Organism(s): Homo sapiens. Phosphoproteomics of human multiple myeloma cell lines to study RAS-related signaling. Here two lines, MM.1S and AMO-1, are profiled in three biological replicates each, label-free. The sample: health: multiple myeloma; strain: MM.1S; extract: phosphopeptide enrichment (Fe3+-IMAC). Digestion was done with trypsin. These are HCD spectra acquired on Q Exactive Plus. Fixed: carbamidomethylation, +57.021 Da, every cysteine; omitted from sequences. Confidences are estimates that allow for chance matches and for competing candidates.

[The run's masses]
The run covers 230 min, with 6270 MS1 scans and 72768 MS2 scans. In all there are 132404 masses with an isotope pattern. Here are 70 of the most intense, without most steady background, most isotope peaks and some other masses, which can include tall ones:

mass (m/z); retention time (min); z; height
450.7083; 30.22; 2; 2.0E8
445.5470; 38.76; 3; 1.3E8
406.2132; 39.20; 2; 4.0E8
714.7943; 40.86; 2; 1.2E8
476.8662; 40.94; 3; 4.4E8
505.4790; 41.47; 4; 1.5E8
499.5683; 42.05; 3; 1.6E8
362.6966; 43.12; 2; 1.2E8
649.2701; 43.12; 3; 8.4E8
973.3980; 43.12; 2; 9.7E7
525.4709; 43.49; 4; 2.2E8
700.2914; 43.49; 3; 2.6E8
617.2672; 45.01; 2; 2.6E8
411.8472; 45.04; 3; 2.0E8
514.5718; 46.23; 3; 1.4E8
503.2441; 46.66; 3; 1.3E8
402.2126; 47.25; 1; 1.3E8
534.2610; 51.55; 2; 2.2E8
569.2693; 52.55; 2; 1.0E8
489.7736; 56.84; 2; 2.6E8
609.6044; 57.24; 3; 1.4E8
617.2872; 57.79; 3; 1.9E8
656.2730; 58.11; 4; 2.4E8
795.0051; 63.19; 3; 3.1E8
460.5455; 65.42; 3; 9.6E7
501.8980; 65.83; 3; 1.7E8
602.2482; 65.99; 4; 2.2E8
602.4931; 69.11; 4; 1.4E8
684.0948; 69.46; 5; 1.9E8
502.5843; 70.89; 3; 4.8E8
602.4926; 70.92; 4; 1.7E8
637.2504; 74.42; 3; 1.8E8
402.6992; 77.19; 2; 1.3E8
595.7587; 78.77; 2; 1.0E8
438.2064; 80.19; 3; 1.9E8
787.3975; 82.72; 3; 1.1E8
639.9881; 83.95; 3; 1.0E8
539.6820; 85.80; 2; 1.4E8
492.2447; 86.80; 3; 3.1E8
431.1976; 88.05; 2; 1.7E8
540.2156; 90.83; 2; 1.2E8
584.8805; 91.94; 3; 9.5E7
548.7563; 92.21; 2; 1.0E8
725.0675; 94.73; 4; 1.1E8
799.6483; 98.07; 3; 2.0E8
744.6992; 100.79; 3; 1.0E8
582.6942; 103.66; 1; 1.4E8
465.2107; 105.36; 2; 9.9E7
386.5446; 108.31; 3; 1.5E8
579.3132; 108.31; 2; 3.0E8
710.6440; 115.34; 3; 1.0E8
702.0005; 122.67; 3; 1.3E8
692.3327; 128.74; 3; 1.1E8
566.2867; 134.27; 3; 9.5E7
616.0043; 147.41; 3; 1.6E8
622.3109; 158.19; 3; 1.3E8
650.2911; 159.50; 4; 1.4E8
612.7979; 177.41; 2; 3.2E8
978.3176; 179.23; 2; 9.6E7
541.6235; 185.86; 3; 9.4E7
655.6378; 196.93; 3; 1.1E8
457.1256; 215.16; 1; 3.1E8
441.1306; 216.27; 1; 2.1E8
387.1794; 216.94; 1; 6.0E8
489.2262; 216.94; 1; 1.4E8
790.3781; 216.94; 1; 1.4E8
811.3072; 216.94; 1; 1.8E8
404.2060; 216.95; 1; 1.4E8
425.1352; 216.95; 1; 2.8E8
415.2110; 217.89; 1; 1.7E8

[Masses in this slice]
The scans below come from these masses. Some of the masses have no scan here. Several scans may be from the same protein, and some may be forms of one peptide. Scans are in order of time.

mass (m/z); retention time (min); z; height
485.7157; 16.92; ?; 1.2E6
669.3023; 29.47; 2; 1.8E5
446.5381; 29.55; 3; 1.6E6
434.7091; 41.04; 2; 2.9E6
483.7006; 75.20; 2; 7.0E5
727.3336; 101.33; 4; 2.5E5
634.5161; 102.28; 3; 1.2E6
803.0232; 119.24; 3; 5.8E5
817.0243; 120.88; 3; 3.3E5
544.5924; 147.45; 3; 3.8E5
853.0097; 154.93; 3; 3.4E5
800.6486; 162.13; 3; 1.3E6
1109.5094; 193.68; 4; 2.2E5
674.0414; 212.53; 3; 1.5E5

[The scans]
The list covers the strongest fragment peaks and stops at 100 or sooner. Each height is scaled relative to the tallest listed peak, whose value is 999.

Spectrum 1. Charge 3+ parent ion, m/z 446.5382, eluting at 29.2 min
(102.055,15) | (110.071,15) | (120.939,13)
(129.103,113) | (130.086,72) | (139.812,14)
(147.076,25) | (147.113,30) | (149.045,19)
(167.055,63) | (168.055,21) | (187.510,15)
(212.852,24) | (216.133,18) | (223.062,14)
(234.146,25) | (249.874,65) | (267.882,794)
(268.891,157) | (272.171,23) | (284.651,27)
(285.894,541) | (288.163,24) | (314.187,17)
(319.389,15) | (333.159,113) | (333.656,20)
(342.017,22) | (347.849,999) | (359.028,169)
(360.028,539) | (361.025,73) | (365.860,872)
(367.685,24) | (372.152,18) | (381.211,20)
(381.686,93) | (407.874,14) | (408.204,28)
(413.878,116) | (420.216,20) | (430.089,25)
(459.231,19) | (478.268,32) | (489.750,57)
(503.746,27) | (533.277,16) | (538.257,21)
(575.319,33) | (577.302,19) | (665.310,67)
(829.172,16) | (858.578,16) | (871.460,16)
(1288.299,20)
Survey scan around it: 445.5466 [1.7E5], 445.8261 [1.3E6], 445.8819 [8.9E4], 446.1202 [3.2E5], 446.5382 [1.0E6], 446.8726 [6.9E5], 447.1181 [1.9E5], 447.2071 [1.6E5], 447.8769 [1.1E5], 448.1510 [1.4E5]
Assignment: SSQRHS(ph)PPFSK, probability 90%
Protein: B-cell linker protein (BLNK, Q8WV28)
Fragment matches: 110.07 -> Imm-H; 129.10 -> y1-H2O; 130.09 -> y1-NH3; 147.08 -> a2; 147.11 -> y1; 216.13 -> y2-H2O; 234.15 -> y2; 288.16 -> y5²⁺; 333.16 -> b6-H3PO4²⁺; 381.21 -> y3; 381.69 -> b7-H3PO4²⁺; 413.88 -> parent-H3PO4³⁺; 459.23 -> b4; 478.27 -> y4; 503.75 -> b9-H3PO4²⁺; 533.28 -> y9-H3PO4²⁺; 575.32 -> y5; 665.31 -> b6-H3PO4

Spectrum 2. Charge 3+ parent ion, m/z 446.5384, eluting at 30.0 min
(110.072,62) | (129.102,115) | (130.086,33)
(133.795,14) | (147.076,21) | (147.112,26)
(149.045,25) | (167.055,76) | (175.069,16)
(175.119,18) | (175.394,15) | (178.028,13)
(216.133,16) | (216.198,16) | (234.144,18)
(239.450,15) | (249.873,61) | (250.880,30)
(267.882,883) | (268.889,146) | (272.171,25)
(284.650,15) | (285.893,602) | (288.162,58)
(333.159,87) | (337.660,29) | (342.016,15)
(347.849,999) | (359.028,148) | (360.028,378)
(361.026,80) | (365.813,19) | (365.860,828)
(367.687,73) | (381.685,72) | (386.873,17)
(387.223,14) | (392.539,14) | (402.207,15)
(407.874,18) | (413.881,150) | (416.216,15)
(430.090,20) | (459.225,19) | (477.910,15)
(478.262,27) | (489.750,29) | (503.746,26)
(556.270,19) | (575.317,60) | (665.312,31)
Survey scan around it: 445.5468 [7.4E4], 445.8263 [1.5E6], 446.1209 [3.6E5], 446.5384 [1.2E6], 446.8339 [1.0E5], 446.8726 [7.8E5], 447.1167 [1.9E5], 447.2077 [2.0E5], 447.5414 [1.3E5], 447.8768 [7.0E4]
The same precursor as scan 1. Recurring here: scan 1's b4, y1, y2, y4, y5 and y5²⁺.
Assignment: SSQRHS(ph)PPFSK, probability 85%
Protein: B-cell linker protein (BLNK, Q8WV28)
Fragment matches: 110.07 -> Imm-H; 129.10 -> y1-H2O; 130.09 -> y1-NH3; 147.08 -> a2; 147.11 -> y1; 175.07 -> b2; 216.13 -> y2-H2O; 234.14 -> y2; 288.16 -> y5²⁺; 333.16 -> b6-H3PO4²⁺; 381.69 -> b7-H3PO4²⁺; 413.88 -> parent-H3PO4³⁺; 459.23 -> b4; 478.26 -> y4; 503.75 -> b9-H3PO4²⁺; 575.32 -> y5; 665.31 -> b6-H3PO4

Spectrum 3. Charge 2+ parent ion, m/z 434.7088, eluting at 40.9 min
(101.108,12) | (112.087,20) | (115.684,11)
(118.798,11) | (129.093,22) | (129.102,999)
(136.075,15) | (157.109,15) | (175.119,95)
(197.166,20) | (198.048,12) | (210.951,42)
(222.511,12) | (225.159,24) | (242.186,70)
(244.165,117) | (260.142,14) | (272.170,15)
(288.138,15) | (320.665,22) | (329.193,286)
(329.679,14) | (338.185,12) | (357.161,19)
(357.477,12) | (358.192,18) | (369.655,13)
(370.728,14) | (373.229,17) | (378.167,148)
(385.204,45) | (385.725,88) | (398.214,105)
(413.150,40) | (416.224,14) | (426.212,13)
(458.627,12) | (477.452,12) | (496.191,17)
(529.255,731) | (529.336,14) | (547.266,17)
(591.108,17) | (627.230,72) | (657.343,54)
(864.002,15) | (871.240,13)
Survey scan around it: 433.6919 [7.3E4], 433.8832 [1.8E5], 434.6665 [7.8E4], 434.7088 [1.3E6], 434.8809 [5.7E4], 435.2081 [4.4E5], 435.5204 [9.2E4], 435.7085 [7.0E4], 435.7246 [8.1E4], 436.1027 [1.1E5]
Assignment: LKMS(ph)PGR, probability 99%
Protein: Transcription factor 20 (TCF20, Q9UGU0)
Fragment matches: 101.11 -> Imm-K; 112.09 -> Imm-R-NH3; 157.11 -> y1-H2O; 175.12 -> y1; 225.16 -> b2-NH3; 242.19 -> b2; 260.14 -> int KM; 329.19 -> y3; 369.66 -> y6-NH3²⁺; 373.23 -> b3; 378.17 -> y6²⁺; 385.73 -> parent-H3PO4²⁺; 398.21 -> y4-H3PO4; 496.19 -> y4; 529.26 -> y5-H3PO4; 627.23 -> y5; 657.34 -> y6-H3PO4

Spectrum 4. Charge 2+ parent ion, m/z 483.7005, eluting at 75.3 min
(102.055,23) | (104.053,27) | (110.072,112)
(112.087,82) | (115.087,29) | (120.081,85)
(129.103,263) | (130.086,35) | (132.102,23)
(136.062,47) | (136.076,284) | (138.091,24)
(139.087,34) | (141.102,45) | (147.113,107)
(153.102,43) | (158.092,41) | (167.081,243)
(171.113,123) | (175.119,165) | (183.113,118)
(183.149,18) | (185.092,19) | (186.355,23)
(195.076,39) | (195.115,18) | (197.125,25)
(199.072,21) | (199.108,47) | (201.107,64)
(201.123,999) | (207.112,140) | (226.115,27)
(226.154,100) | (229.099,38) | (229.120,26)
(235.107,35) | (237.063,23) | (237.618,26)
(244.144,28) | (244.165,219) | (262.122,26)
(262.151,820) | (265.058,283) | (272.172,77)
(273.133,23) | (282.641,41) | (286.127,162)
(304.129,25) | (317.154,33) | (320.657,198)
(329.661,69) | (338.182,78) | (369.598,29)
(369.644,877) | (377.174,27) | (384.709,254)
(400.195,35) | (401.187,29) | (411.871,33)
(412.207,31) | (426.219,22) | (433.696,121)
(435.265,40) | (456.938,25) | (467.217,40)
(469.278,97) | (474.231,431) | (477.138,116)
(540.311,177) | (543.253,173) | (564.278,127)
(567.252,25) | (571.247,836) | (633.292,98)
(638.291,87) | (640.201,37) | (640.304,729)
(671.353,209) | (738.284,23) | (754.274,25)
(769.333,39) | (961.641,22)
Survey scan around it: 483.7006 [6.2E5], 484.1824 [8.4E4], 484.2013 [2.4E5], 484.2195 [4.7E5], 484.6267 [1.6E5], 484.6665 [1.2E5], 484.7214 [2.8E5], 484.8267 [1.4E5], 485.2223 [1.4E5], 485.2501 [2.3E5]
Assignment: DLPS(ph)PDSR, probability 99%
Protein: Transcription factor 20 (TCF20, Q9UGU0)
Fragment matches: 112.09 -> Imm-R-NH3; 158.09 -> y1-NH3; 175.12 -> y1; 201.12 -> a2; 229.12 -> b2; 237.06 -> int PS(ph)-CO; 237.62 -> y4²⁺; 244.14 -> y2-H2O; 262.15 -> y2; 265.06 -> int PS(ph); 320.66 -> y6-H3PO4²⁺; 369.64 -> y6²⁺; 377.17 -> y3; 474.23 -> y4; 477.14 -> int PS(ph)PD; 543.25 -> y5-H3PO4; 640.30 -> y6-H3PO4; 738.28 -> y6

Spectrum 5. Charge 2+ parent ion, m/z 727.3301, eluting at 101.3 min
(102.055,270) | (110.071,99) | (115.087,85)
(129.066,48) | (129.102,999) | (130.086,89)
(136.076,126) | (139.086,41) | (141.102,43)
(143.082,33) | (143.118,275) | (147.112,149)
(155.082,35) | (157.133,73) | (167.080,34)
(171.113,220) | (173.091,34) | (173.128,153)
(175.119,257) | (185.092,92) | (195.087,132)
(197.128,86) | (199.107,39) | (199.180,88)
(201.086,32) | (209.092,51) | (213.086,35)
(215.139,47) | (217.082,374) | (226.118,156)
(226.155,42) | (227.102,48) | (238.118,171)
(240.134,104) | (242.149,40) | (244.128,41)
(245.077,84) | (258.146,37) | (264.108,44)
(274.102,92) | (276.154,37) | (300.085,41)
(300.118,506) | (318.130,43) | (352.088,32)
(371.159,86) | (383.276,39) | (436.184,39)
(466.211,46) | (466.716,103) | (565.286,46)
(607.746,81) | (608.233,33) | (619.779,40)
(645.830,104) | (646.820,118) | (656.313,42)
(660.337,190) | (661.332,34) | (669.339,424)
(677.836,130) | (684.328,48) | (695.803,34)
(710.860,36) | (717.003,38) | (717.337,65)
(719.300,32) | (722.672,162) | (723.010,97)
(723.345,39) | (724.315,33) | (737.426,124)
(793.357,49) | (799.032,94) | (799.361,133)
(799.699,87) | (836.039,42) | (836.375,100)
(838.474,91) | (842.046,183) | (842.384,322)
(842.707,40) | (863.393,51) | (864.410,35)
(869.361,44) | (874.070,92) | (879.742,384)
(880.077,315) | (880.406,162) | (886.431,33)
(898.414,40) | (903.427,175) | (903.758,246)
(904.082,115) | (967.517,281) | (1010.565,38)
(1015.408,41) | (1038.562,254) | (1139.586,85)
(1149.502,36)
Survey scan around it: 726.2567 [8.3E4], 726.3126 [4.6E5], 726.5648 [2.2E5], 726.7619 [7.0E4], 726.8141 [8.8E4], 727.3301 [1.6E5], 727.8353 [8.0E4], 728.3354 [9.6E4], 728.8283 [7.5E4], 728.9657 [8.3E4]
Assignment: LIRGPAETEATT(ph)D, probability 85%
Protein: Twinfilin-1 (TWF1, Q12792)
Fragment matches: 102.06 -> Imm-E; 199.18 -> a2; 217.08 -> y2-H3PO4; 318.13 -> y3-H3PO4; 383.28 -> b3; 737.43 -> b7; 838.47 -> b8; 967.52 -> b9; 1038.56 -> b10; 1139.59 -> b11

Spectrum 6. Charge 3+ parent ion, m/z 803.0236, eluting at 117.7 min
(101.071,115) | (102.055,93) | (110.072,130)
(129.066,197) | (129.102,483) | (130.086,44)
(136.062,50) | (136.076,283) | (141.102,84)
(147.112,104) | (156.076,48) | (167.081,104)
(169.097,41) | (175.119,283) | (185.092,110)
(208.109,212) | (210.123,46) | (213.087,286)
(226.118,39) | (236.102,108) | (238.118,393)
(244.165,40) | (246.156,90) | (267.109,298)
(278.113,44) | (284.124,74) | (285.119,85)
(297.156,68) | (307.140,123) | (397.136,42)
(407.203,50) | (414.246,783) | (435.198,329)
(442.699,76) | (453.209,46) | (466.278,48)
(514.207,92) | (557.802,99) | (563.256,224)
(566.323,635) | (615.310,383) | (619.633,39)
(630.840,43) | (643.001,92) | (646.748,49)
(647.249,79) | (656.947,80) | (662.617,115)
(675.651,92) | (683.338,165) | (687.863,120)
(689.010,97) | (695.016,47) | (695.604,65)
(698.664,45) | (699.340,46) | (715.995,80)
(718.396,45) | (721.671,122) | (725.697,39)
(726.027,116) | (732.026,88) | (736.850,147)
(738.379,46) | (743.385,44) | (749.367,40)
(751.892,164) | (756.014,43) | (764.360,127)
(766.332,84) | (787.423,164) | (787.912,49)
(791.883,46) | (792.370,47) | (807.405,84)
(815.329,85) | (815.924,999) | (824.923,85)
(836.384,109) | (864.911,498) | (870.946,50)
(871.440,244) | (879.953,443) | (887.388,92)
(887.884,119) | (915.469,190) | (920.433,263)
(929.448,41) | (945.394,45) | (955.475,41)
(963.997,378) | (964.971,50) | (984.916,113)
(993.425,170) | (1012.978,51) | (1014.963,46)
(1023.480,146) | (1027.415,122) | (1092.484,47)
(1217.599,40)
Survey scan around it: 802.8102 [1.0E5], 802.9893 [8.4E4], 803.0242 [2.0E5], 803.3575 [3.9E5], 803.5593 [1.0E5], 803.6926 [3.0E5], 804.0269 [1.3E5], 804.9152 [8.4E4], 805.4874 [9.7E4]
Assignment: AGSS(ph)PAQGAQNEPPRLNAS(ph)PAAR, probability 80% or AGS(ph)SPAQGAQNEPPRLNAS(ph)PAAR, probability 15%
Too few site-determining ions to place the modification firmly.
Protein: Transcription factor 20 (TCF20, Q9UGU0)
Fragment matches (first sequence): 101.07 -> a2; 102.06 -> Imm-E; 129.07 -> b2; 141.10 -> int PA-CO; 169.10 -> int PA; 175.12 -> y1; 246.16 -> y2; 285.12 -> b4-H3PO4; 297.16 -> int PAQ; 414.25 -> y4; 453.21 -> b6-H3PO4; 566.32 -> y11-H3PO4²⁺; 615.31 -> y11²⁺; 630.84 -> y12-H3PO4²⁺; 687.86 -> y13-H3PO4²⁺; 736.85 -> y13²⁺; 751.89 -> y14-H3PO4²⁺; 766.33 -> y7; 787.42 -> y15-H3PO4²⁺; 791.88 -> y14-H2O²⁺; 792.37 -> y14-NH3²⁺; 815.92 -> y16-H3PO4²⁺; 864.91 -> y16²⁺; 879.95 -> y17-H3PO4²⁺; 915.47 -> y18-H3PO4²⁺; 920.43 -> y17-NH3²⁺; 964.00 -> y19-H3PO4²⁺; 1012.98 -> y19²⁺

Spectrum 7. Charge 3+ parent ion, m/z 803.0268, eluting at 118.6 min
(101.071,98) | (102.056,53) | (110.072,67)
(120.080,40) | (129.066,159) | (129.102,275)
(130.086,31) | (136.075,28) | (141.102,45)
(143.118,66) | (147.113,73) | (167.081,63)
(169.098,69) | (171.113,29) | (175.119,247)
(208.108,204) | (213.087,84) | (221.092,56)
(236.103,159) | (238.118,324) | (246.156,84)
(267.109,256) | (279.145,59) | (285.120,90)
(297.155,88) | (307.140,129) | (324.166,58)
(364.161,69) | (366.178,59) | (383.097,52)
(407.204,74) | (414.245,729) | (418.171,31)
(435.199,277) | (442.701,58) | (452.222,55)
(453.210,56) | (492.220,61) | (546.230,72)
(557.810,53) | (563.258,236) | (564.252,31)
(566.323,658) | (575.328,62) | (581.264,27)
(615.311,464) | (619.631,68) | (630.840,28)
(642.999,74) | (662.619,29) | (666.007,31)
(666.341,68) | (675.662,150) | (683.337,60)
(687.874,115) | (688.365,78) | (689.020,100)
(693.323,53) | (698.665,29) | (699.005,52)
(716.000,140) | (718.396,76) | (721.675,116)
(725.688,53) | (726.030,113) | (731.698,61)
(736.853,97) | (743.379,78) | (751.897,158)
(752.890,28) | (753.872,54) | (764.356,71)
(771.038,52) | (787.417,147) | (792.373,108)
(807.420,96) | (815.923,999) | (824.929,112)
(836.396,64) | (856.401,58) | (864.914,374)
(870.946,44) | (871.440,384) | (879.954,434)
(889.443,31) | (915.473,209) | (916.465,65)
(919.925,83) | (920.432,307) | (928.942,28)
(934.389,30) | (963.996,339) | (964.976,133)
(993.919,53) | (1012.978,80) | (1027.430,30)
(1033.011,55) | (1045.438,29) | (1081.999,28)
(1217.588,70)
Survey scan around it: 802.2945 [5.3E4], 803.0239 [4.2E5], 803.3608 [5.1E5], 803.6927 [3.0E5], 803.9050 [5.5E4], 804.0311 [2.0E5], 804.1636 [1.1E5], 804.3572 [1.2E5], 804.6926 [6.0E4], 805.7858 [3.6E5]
Assignment: AGSS(ph)PAQGAQNEPPRLNAS(ph)PAAR, probability 80% or AGS(ph)SPAQGAQNEPPRLNAS(ph)PAAR, probability 20%
Too few site-determining ions to place the modification firmly.
Protein: Transcription factor 20 (TCF20, Q9UGU0)
Fragment matches (first sequence): 101.07 -> a2; 102.06 -> Imm-E; 129.07 -> b2; 141.10 -> int PA-CO; 169.10 -> int PA; 175.12 -> y1; 246.16 -> y2; 285.12 -> b4-H3PO4; 297.16 -> int PAQ; 383.10 -> b4; 414.25 -> y4; 453.21 -> b6-H3PO4; 566.32 -> y11-H3PO4²⁺; 581.26 -> b7-H3PO4; 615.31 -> y11²⁺; 630.84 -> y12-H3PO4²⁺; 736.85 -> y13²⁺; 751.90 -> y14-H3PO4²⁺; 787.42 -> y15-H3PO4²⁺; 792.37 -> y14-NH3²⁺; 815.92 -> y16-H3PO4²⁺; 836.40 -> y15²⁺; 856.40 -> y16-NH3²⁺; 864.91 -> y16²⁺; 879.95 -> y17-H3PO4²⁺; 915.47 -> y18-H3PO4²⁺; 920.43 -> y17-NH3²⁺; 928.94 -> y17²⁺; 964.00 -> y19-H3PO4²⁺; 1012.98 -> y19²⁺

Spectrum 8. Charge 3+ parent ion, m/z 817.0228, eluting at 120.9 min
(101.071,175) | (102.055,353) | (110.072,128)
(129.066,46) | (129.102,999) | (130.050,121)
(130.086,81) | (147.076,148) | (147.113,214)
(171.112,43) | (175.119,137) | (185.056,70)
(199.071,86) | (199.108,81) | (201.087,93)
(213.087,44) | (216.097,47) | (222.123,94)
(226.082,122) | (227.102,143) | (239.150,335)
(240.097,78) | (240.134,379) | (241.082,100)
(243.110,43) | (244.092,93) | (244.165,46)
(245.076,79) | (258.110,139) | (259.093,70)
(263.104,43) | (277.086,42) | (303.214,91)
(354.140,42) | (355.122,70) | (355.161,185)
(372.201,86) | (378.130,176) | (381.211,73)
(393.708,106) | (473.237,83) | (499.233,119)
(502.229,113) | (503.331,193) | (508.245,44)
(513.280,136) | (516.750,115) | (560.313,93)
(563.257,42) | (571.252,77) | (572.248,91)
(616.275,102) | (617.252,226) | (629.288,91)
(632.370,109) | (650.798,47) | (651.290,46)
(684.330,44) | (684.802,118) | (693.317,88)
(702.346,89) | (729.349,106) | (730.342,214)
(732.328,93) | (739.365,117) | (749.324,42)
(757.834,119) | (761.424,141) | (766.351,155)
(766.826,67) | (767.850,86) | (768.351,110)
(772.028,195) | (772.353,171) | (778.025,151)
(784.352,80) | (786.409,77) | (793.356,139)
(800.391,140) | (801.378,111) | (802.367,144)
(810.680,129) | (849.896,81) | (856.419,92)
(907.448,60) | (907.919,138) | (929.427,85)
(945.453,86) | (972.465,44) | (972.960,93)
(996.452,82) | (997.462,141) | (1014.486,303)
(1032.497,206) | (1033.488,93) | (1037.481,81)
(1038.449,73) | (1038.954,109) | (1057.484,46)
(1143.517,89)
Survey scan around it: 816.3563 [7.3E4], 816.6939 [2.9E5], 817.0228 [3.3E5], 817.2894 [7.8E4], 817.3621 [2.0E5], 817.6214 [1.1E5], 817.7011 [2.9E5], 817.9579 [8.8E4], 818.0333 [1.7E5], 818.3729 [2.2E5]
Assignment: QKDFDIAEQNESS(ph)DEESLRK at M+1, probability 85% or QKDFDIAEQNES(ph)SDEESLRK at M+1, probability 5%
Too few site-determining ions to place the modification firmly.
Protein: DnaJ homolog subfamily C member 1 (DNAJC1, Q96KC8)
Fragment matches (first sequence): 101.07 -> a1; 102.06 -> Imm-E; 129.10 -> y1-H2O; 130.09 -> y1-NH3; 147.11 -> y1; 239.15 -> b2-H2O; 240.13 -> b2-NH3; 303.21 -> y2; 355.16 -> b3-NH3; 378.13 -> int DFD; 381.21 -> y6²⁺; 473.24 -> y8-H3PO4²⁺; 502.23 -> b4-NH3; 503.33 -> y4; 516.75 -> y9-H3PO4²⁺; 616.28 -> b5-H2O; 617.25 -> b5-NH3; 632.37 -> y5; 650.80 -> b11-H2O²⁺; 651.29 -> b11-NH3²⁺; 730.34 -> b6-NH3; 800.39 -> b7-H2O; 801.38 -> b7-NH3; 802.37 -> y14-H3PO4²⁺; 810.68 -> parent-H2O³⁺; 1032.50 -> y9-H3PO4

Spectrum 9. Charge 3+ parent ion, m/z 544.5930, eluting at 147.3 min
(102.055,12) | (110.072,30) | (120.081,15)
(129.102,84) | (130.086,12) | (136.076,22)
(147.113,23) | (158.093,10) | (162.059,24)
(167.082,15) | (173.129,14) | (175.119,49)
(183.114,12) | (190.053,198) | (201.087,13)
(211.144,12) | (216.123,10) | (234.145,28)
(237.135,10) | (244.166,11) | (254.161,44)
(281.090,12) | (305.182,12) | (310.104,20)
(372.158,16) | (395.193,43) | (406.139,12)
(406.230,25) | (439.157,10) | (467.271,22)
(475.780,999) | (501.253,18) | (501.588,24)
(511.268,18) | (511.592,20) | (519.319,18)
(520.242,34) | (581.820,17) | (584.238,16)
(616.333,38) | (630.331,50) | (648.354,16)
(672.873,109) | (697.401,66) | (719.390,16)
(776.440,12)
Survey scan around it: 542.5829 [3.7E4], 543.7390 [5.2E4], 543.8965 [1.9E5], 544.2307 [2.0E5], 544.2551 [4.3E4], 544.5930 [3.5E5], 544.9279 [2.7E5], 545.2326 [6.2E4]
Assignment: (ac)-M(ox)IS(ph)PDPRPSPGLAR, probability 90%
Protein: TRAF3-interacting JNK-activating modulator (TRAF3IP3, Q9Y228)
Fragment matches: 158.09 -> y1-NH3; 162.06 -> a1; 175.12 -> y1; 190.05 -> b1; 254.16 -> int PR; 281.09 -> int IS(ph); 372.16 -> b3-H3PO4; 406.14 -> b3-CH4SO; 467.27 -> y9-NH3²⁺; 475.78 -> y9²⁺; 581.82 -> y11²⁺; 584.24 -> b5-H3PO4; 616.33 -> y12-H3PO4²⁺; 672.87 -> y13-H3PO4²⁺; 697.40 -> y7

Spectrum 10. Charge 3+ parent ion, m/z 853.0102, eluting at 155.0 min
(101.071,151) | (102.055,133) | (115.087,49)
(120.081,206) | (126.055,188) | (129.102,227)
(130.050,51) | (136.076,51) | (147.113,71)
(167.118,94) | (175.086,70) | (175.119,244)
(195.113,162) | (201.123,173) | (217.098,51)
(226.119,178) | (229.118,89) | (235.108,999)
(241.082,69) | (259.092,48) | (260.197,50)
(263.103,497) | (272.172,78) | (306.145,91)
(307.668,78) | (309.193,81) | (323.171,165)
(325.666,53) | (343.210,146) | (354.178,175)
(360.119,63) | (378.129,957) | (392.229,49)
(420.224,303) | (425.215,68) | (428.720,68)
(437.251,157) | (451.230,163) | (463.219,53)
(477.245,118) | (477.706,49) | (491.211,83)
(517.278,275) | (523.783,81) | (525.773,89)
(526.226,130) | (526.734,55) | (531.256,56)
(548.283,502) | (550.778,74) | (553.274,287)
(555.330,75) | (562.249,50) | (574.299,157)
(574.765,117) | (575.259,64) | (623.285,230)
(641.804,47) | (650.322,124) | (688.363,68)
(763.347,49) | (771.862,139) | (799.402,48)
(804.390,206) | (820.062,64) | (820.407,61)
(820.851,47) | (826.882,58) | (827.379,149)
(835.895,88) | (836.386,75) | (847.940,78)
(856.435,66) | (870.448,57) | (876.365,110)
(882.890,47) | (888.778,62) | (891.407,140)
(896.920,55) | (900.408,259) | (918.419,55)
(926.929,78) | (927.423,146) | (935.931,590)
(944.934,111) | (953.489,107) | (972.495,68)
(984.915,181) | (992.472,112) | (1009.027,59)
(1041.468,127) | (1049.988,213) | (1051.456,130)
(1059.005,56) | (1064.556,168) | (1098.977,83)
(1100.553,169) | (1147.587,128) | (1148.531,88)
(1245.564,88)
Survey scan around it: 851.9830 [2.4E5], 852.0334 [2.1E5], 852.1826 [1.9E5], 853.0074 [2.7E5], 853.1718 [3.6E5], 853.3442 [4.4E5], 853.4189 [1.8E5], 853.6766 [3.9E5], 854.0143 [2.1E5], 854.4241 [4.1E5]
Assignment: DFDIAEQNES(ph)S(ph)DEESLRKER, probability 75% or DFDIAEQNESS(ph)DEES(ph)LRKER, probability 10% or DFDIAEQNES(ph)SDEES(ph)LRKER, probability 5%
Too few site-determining ions to place the modification firmly.
Protein: DnaJ homolog subfamily C member 1 (DNAJC1, Q96KC8)
Fragment matches (first sequence): 101.07 -> Imm-Q; 102.06 -> Imm-E; 120.08 -> Imm-F; 175.12 -> y1; 235.11 -> a2; 263.10 -> b2; 360.12 -> b3-H2O; 378.13 -> b3; 463.22 -> a4; 491.21 -> b4; 523.78 -> y8²⁺; 562.25 -> b5; 820.85 -> y13-H3PO4²⁺; 984.92 -> y16-H3PO4²⁺; 1041.47 -> y17-H3PO4²⁺; 1098.98 -> y18-H3PO4²⁺

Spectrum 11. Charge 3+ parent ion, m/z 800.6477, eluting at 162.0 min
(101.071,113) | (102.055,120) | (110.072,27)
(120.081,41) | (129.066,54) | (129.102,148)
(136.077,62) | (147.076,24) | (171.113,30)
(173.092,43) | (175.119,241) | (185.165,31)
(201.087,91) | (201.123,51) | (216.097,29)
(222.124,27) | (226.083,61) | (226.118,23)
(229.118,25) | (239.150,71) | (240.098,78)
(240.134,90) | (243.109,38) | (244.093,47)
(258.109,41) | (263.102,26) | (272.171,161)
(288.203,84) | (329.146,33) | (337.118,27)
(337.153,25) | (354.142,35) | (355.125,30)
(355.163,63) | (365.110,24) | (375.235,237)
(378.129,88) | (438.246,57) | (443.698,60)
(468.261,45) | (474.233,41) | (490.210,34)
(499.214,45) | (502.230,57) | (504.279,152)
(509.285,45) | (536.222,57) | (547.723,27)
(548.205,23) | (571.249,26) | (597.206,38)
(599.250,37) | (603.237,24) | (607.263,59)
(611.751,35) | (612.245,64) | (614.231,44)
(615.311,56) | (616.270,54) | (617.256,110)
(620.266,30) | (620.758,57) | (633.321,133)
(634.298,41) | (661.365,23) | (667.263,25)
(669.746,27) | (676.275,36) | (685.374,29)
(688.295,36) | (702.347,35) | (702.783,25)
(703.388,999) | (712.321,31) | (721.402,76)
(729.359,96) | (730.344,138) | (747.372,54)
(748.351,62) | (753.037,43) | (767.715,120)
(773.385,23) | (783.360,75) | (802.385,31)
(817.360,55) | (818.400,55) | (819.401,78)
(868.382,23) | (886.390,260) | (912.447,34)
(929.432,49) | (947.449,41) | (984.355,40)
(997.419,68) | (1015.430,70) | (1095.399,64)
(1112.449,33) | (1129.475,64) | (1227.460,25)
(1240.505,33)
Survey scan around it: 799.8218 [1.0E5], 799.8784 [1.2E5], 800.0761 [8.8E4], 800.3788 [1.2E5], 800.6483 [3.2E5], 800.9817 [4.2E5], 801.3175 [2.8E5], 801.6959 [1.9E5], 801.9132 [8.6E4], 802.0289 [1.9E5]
Assignment: QKDFDIAEQNES(ph)S(ph)DEESLR, probability 99%
Protein: DnaJ homolog subfamily C member 1 (DNAJC1, Q96KC8)
Fragment matches: 101.07 -> a1; 102.06 -> Imm-E; 120.08 -> b2-H2O²⁺; 175.12 -> y1; 239.15 -> b2-H2O; 240.13 -> b2-NH3; 288.20 -> y2; 329.15 -> int AEQ; 355.16 -> b3-NH3; 375.24 -> y3; 378.13 -> int DFD; 474.23 -> b8²⁺; 502.23 -> b4-NH3; 504.28 -> y4; 614.23 -> y10-H3PO4²⁺; 615.31 -> y5-H2O; 616.27 -> b5-H2O; 617.26 -> b5-NH3; 633.32 -> y5; 729.36 -> b6-H2O; 730.34 -> b6-NH3; 747.37 -> b6; 748.35 -> y6; 817.36 -> y7-H3PO4; 818.40 -> b7; 929.43 -> b8-H2O; 947.45 -> b8; 984.36 -> y8-H3PO4; 1227.46 -> y10-H3PO4

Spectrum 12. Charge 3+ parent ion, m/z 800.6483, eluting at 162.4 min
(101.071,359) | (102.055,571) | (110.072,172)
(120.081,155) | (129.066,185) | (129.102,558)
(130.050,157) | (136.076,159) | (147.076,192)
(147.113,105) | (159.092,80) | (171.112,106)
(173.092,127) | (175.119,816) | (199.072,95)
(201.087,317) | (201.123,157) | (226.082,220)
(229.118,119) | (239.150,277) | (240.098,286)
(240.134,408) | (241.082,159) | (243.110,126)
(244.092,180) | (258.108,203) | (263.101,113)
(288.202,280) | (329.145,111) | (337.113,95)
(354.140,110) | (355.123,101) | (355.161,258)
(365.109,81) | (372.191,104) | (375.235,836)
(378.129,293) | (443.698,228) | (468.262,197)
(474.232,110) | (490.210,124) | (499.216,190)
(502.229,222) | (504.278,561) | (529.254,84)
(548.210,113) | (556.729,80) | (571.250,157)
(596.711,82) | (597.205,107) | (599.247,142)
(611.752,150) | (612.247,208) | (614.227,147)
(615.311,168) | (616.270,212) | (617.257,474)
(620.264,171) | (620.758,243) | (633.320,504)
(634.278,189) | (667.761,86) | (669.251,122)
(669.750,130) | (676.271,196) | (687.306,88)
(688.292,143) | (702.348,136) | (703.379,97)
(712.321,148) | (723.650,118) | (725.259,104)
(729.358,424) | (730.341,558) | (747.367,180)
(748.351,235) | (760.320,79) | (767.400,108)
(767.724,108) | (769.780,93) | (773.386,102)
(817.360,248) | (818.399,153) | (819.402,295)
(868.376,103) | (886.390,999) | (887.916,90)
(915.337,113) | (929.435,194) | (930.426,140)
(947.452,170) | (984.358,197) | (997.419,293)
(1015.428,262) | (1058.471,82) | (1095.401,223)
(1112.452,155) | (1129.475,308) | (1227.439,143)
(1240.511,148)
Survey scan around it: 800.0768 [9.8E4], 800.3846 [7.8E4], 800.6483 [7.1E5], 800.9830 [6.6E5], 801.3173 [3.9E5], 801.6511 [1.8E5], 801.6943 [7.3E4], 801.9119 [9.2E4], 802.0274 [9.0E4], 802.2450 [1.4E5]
Same precursor as scan 11 and at about the same time. The peaks in common include scan 11's b8, b8²⁺, y1, y2, y3, y4, y5 and y6.
Assignment: QKDFDIAEQNES(ph)S(ph)DEESLR, probability 99%
Protein: DnaJ homolog subfamily C member 1 (DNAJC1, Q96KC8)
Fragment matches: 101.07 -> a1; 102.06 -> Imm-E; 120.08 -> b2-H2O²⁺; 173.09 -> int AE-CO; 175.12 -> y1; 201.09 -> int AE; 201.12 -> int SL; 226.08 -> int NE-H2O; 229.12 -> int DI; 239.15 -> b2-H2O; 240.10 -> int EQ-H2O; 240.13 -> b2-NH3; 243.11 -> int QN; 244.09 -> int NE; 258.11 -> int EQ; 263.10 -> int DF; 288.20 -> y2; 329.15 -> int AEQ; 355.16 -> b3-NH3; 372.19 -> b3; 375.24 -> y3; 378.13 -> int DFD; 474.23 -> b8²⁺; 502.23 -> b4-NH3; 504.28 -> y4; 529.25 -> b9-H2O²⁺; 614.23 -> y10-H3PO4²⁺; 615.31 -> y5-H2O; 616.27 -> b5-H2O; 617.26 -> b5-NH3; 633.32 -> y5; 634.28 -> b5; 729.36 -> b6-H2O; 730.34 -> b6-NH3; 747.37 -> b6; 748.35 -> y6; 817.36 -> y7-H3PO4; 818.40 -> b7; 915.34 -> y7; 929.44 -> b8-H2O; 930.43 -> b8-NH3; 947.45 -> b8; 984.36 -> y8-H3PO4; 1058.47 -> b9-NH3; 1227.44 -> y10-H3PO4

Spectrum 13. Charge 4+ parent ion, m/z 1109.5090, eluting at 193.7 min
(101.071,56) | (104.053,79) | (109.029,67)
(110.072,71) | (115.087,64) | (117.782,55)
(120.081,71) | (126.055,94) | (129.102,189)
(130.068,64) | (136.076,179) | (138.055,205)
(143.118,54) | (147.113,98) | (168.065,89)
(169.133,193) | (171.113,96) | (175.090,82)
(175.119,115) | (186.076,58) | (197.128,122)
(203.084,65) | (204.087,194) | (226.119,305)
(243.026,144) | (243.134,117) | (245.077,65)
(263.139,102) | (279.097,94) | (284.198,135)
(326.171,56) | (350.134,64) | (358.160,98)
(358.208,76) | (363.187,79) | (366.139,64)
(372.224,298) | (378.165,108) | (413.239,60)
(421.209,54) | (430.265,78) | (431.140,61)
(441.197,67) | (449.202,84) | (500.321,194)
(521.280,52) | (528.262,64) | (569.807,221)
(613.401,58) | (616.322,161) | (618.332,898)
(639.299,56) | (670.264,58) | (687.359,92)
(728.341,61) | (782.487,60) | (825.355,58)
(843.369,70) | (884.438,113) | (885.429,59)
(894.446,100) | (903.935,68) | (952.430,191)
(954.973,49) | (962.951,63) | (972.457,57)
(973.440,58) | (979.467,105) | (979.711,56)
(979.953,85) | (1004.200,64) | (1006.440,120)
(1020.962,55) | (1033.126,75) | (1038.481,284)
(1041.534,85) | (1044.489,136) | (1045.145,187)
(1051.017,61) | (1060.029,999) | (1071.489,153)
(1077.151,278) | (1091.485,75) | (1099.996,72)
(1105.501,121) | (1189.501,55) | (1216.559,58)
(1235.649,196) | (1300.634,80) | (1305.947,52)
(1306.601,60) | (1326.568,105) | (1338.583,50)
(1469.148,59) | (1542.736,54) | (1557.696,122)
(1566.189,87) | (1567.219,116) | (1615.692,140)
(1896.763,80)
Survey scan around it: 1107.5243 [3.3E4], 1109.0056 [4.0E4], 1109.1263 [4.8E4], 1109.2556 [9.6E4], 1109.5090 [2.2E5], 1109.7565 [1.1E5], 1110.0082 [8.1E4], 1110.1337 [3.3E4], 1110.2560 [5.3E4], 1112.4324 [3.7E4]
Assignment: GLLEDEADYVVPVEDNDEN(deam)YIHPT(ph)ESSSPPPEKAPMVNR at M+1, probability 30% or GLLEDEADYVVPVEDNDENYIHPTESSS(ph)PPPEKAPMVNR at M+2, probability 25% or GLLEDEADYVVPVEDNDENYIHPTES(ph)SSPPPEKAPMVNR at M+2, probability 20% or GLLEDEADYVVPVEDNDENYIHPT(ph)ESSSPPPEKAPMVNR at M+2, probability 10%
Protein: B-cell linker protein (BLNK, Q8WV28), if the peptide is right
Fragment matches (first sequence): 104.05 -> Imm-M; 110.07 -> Imm-H; 136.08 -> Imm-Y; 143.12 -> a2; 171.11 -> b2; 175.12 -> y1; 284.20 -> b3; 326.17 -> int PVE; 350.13 -> int ADY; 358.16 -> int LED; 378.17 -> int DYV; 413.24 -> b4; 421.21 -> int PPPE; 431.14 -> int DEAD; 441.20 -> int PVED; 449.20 -> int ADYV; 521.28 -> y9²⁺; 528.26 -> b5; 569.81 -> y10²⁺; 616.32 -> y5; 618.33 -> y11²⁺; 639.30 -> b6-H2O; 670.26 -> int PVEDND; 687.36 -> y6; 728.34 -> b7; 825.36 -> b8-H2O; 843.37 -> b8; 952.43 -> y17²⁺; 1006.44 -> b9; 1020.96 -> y18²⁺; 1041.53 -> y9; 1105.50 -> b10; 1216.56 -> y21²⁺; 1235.65 -> y11; 1338.58 -> y23²⁺; 1615.69 -> y28²⁺

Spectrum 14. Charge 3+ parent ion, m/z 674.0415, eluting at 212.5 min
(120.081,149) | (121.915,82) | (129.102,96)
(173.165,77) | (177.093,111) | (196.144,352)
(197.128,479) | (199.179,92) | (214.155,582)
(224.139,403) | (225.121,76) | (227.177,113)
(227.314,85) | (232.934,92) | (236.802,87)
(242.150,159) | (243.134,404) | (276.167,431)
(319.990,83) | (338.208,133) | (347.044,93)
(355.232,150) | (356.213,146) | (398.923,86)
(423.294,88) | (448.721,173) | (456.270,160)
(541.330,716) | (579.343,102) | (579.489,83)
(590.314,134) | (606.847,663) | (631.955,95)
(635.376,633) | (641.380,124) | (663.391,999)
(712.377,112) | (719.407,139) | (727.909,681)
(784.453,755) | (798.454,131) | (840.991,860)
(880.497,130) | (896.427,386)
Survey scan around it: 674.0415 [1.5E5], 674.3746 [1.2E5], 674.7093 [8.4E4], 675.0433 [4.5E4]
Assignment: QLLLELMGILPTVRS(ph)TR, probability 85% or QLLLELMGILPTVRST(ph)R, probability 10%
Too few site-determining ions to place the modification firmly.
Protein: Integrator complex subunit 2 (INTS2, Q9H0H0)
Fragment matches (first sequence): 199.18 -> int LL-CO; 214.16 -> a2; 224.14 -> b2-H2O; 225.12 -> b2-NH3; 227.18 -> int LL; 242.15 -> b2; 243.13 -> int LE; 276.17 -> y2; 338.21 -> b3-NH3; 355.23 -> b3; 448.72 -> y7²⁺; 456.27 -> y8-H3PO4²⁺; 541.33 -> y10-H3PO4²⁺; 579.34 -> b5-H2O; 590.31 -> y10²⁺; 606.85 -> y11-H3PO4²⁺; 641.38 -> parent-H3PO4³⁺; 663.39 -> y12-H3PO4²⁺; 712.38 -> y12²⁺; 727.91 -> y13-H3PO4²⁺; 784.45 -> y14-H3PO4²⁺; 798.45 -> y7-H3PO4; 840.99 -> y15-H3PO4²⁺; 880.50 -> b8-H2O; 896.43 -> y7

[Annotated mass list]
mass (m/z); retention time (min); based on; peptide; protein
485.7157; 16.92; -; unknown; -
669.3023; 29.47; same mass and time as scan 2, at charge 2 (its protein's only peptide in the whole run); SSQRHS(ph)PPFSK; BLNK (rests on one peptide)
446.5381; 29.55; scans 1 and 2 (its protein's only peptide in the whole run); SSQRHS(ph)PPFSK; BLNK (rests on one peptide)
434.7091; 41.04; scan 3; LKMS(ph)PGR; TCF20
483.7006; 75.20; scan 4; DLPS(ph)PDSR; TCF20
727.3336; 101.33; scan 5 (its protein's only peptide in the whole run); LIRGPAETEATT(ph)D; TWF1 (rests on one peptide)
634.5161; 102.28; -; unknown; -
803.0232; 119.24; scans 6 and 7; AGSS(ph)PAQGAQNEPPRLNAS(ph)PAAR (site uncertain); TCF20
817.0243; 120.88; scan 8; QKDFDIAEQNESS(ph)DEESLRK at M+1 (site uncertain); DNAJC1
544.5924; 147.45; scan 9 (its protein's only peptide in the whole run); (ac)-M(ox)IS(ph)PDPRPSPGLAR; TRAF3IP3 (rests on one peptide)
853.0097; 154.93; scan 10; DFDIAEQNES(ph)S(ph)DEESLRKER (site uncertain); DNAJC1
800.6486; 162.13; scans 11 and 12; QKDFDIAEQNES(ph)S(ph)DEESLR; DNAJC1
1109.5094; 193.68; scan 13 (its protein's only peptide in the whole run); GLLEDEADYVVPVEDNDEN(deam)YIHPT(ph)ESSSPPPEKAPMVNR at M+1 (only a guess); BLNK, if the peptide is right (rests on one peptide)
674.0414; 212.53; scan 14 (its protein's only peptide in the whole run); QLLLELMGILPTVRS(ph)TR (site uncertain); INTS2 (rests on one peptide)

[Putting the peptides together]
- Scans 3, 4, 6 and 7: 3 peptides of Transcription factor 20 (TCF20, Q9UGU0). These scans cover residues 556-578, 1016-1022 and 1319-1326 of its 1960 residues.
- Scans 8, 10, 11 and 12: 3 peptides of DnaJ homolog subfamily C member 1 (DNAJC1, Q96KC8). These scans cover residues 468-489 of its 554 residues.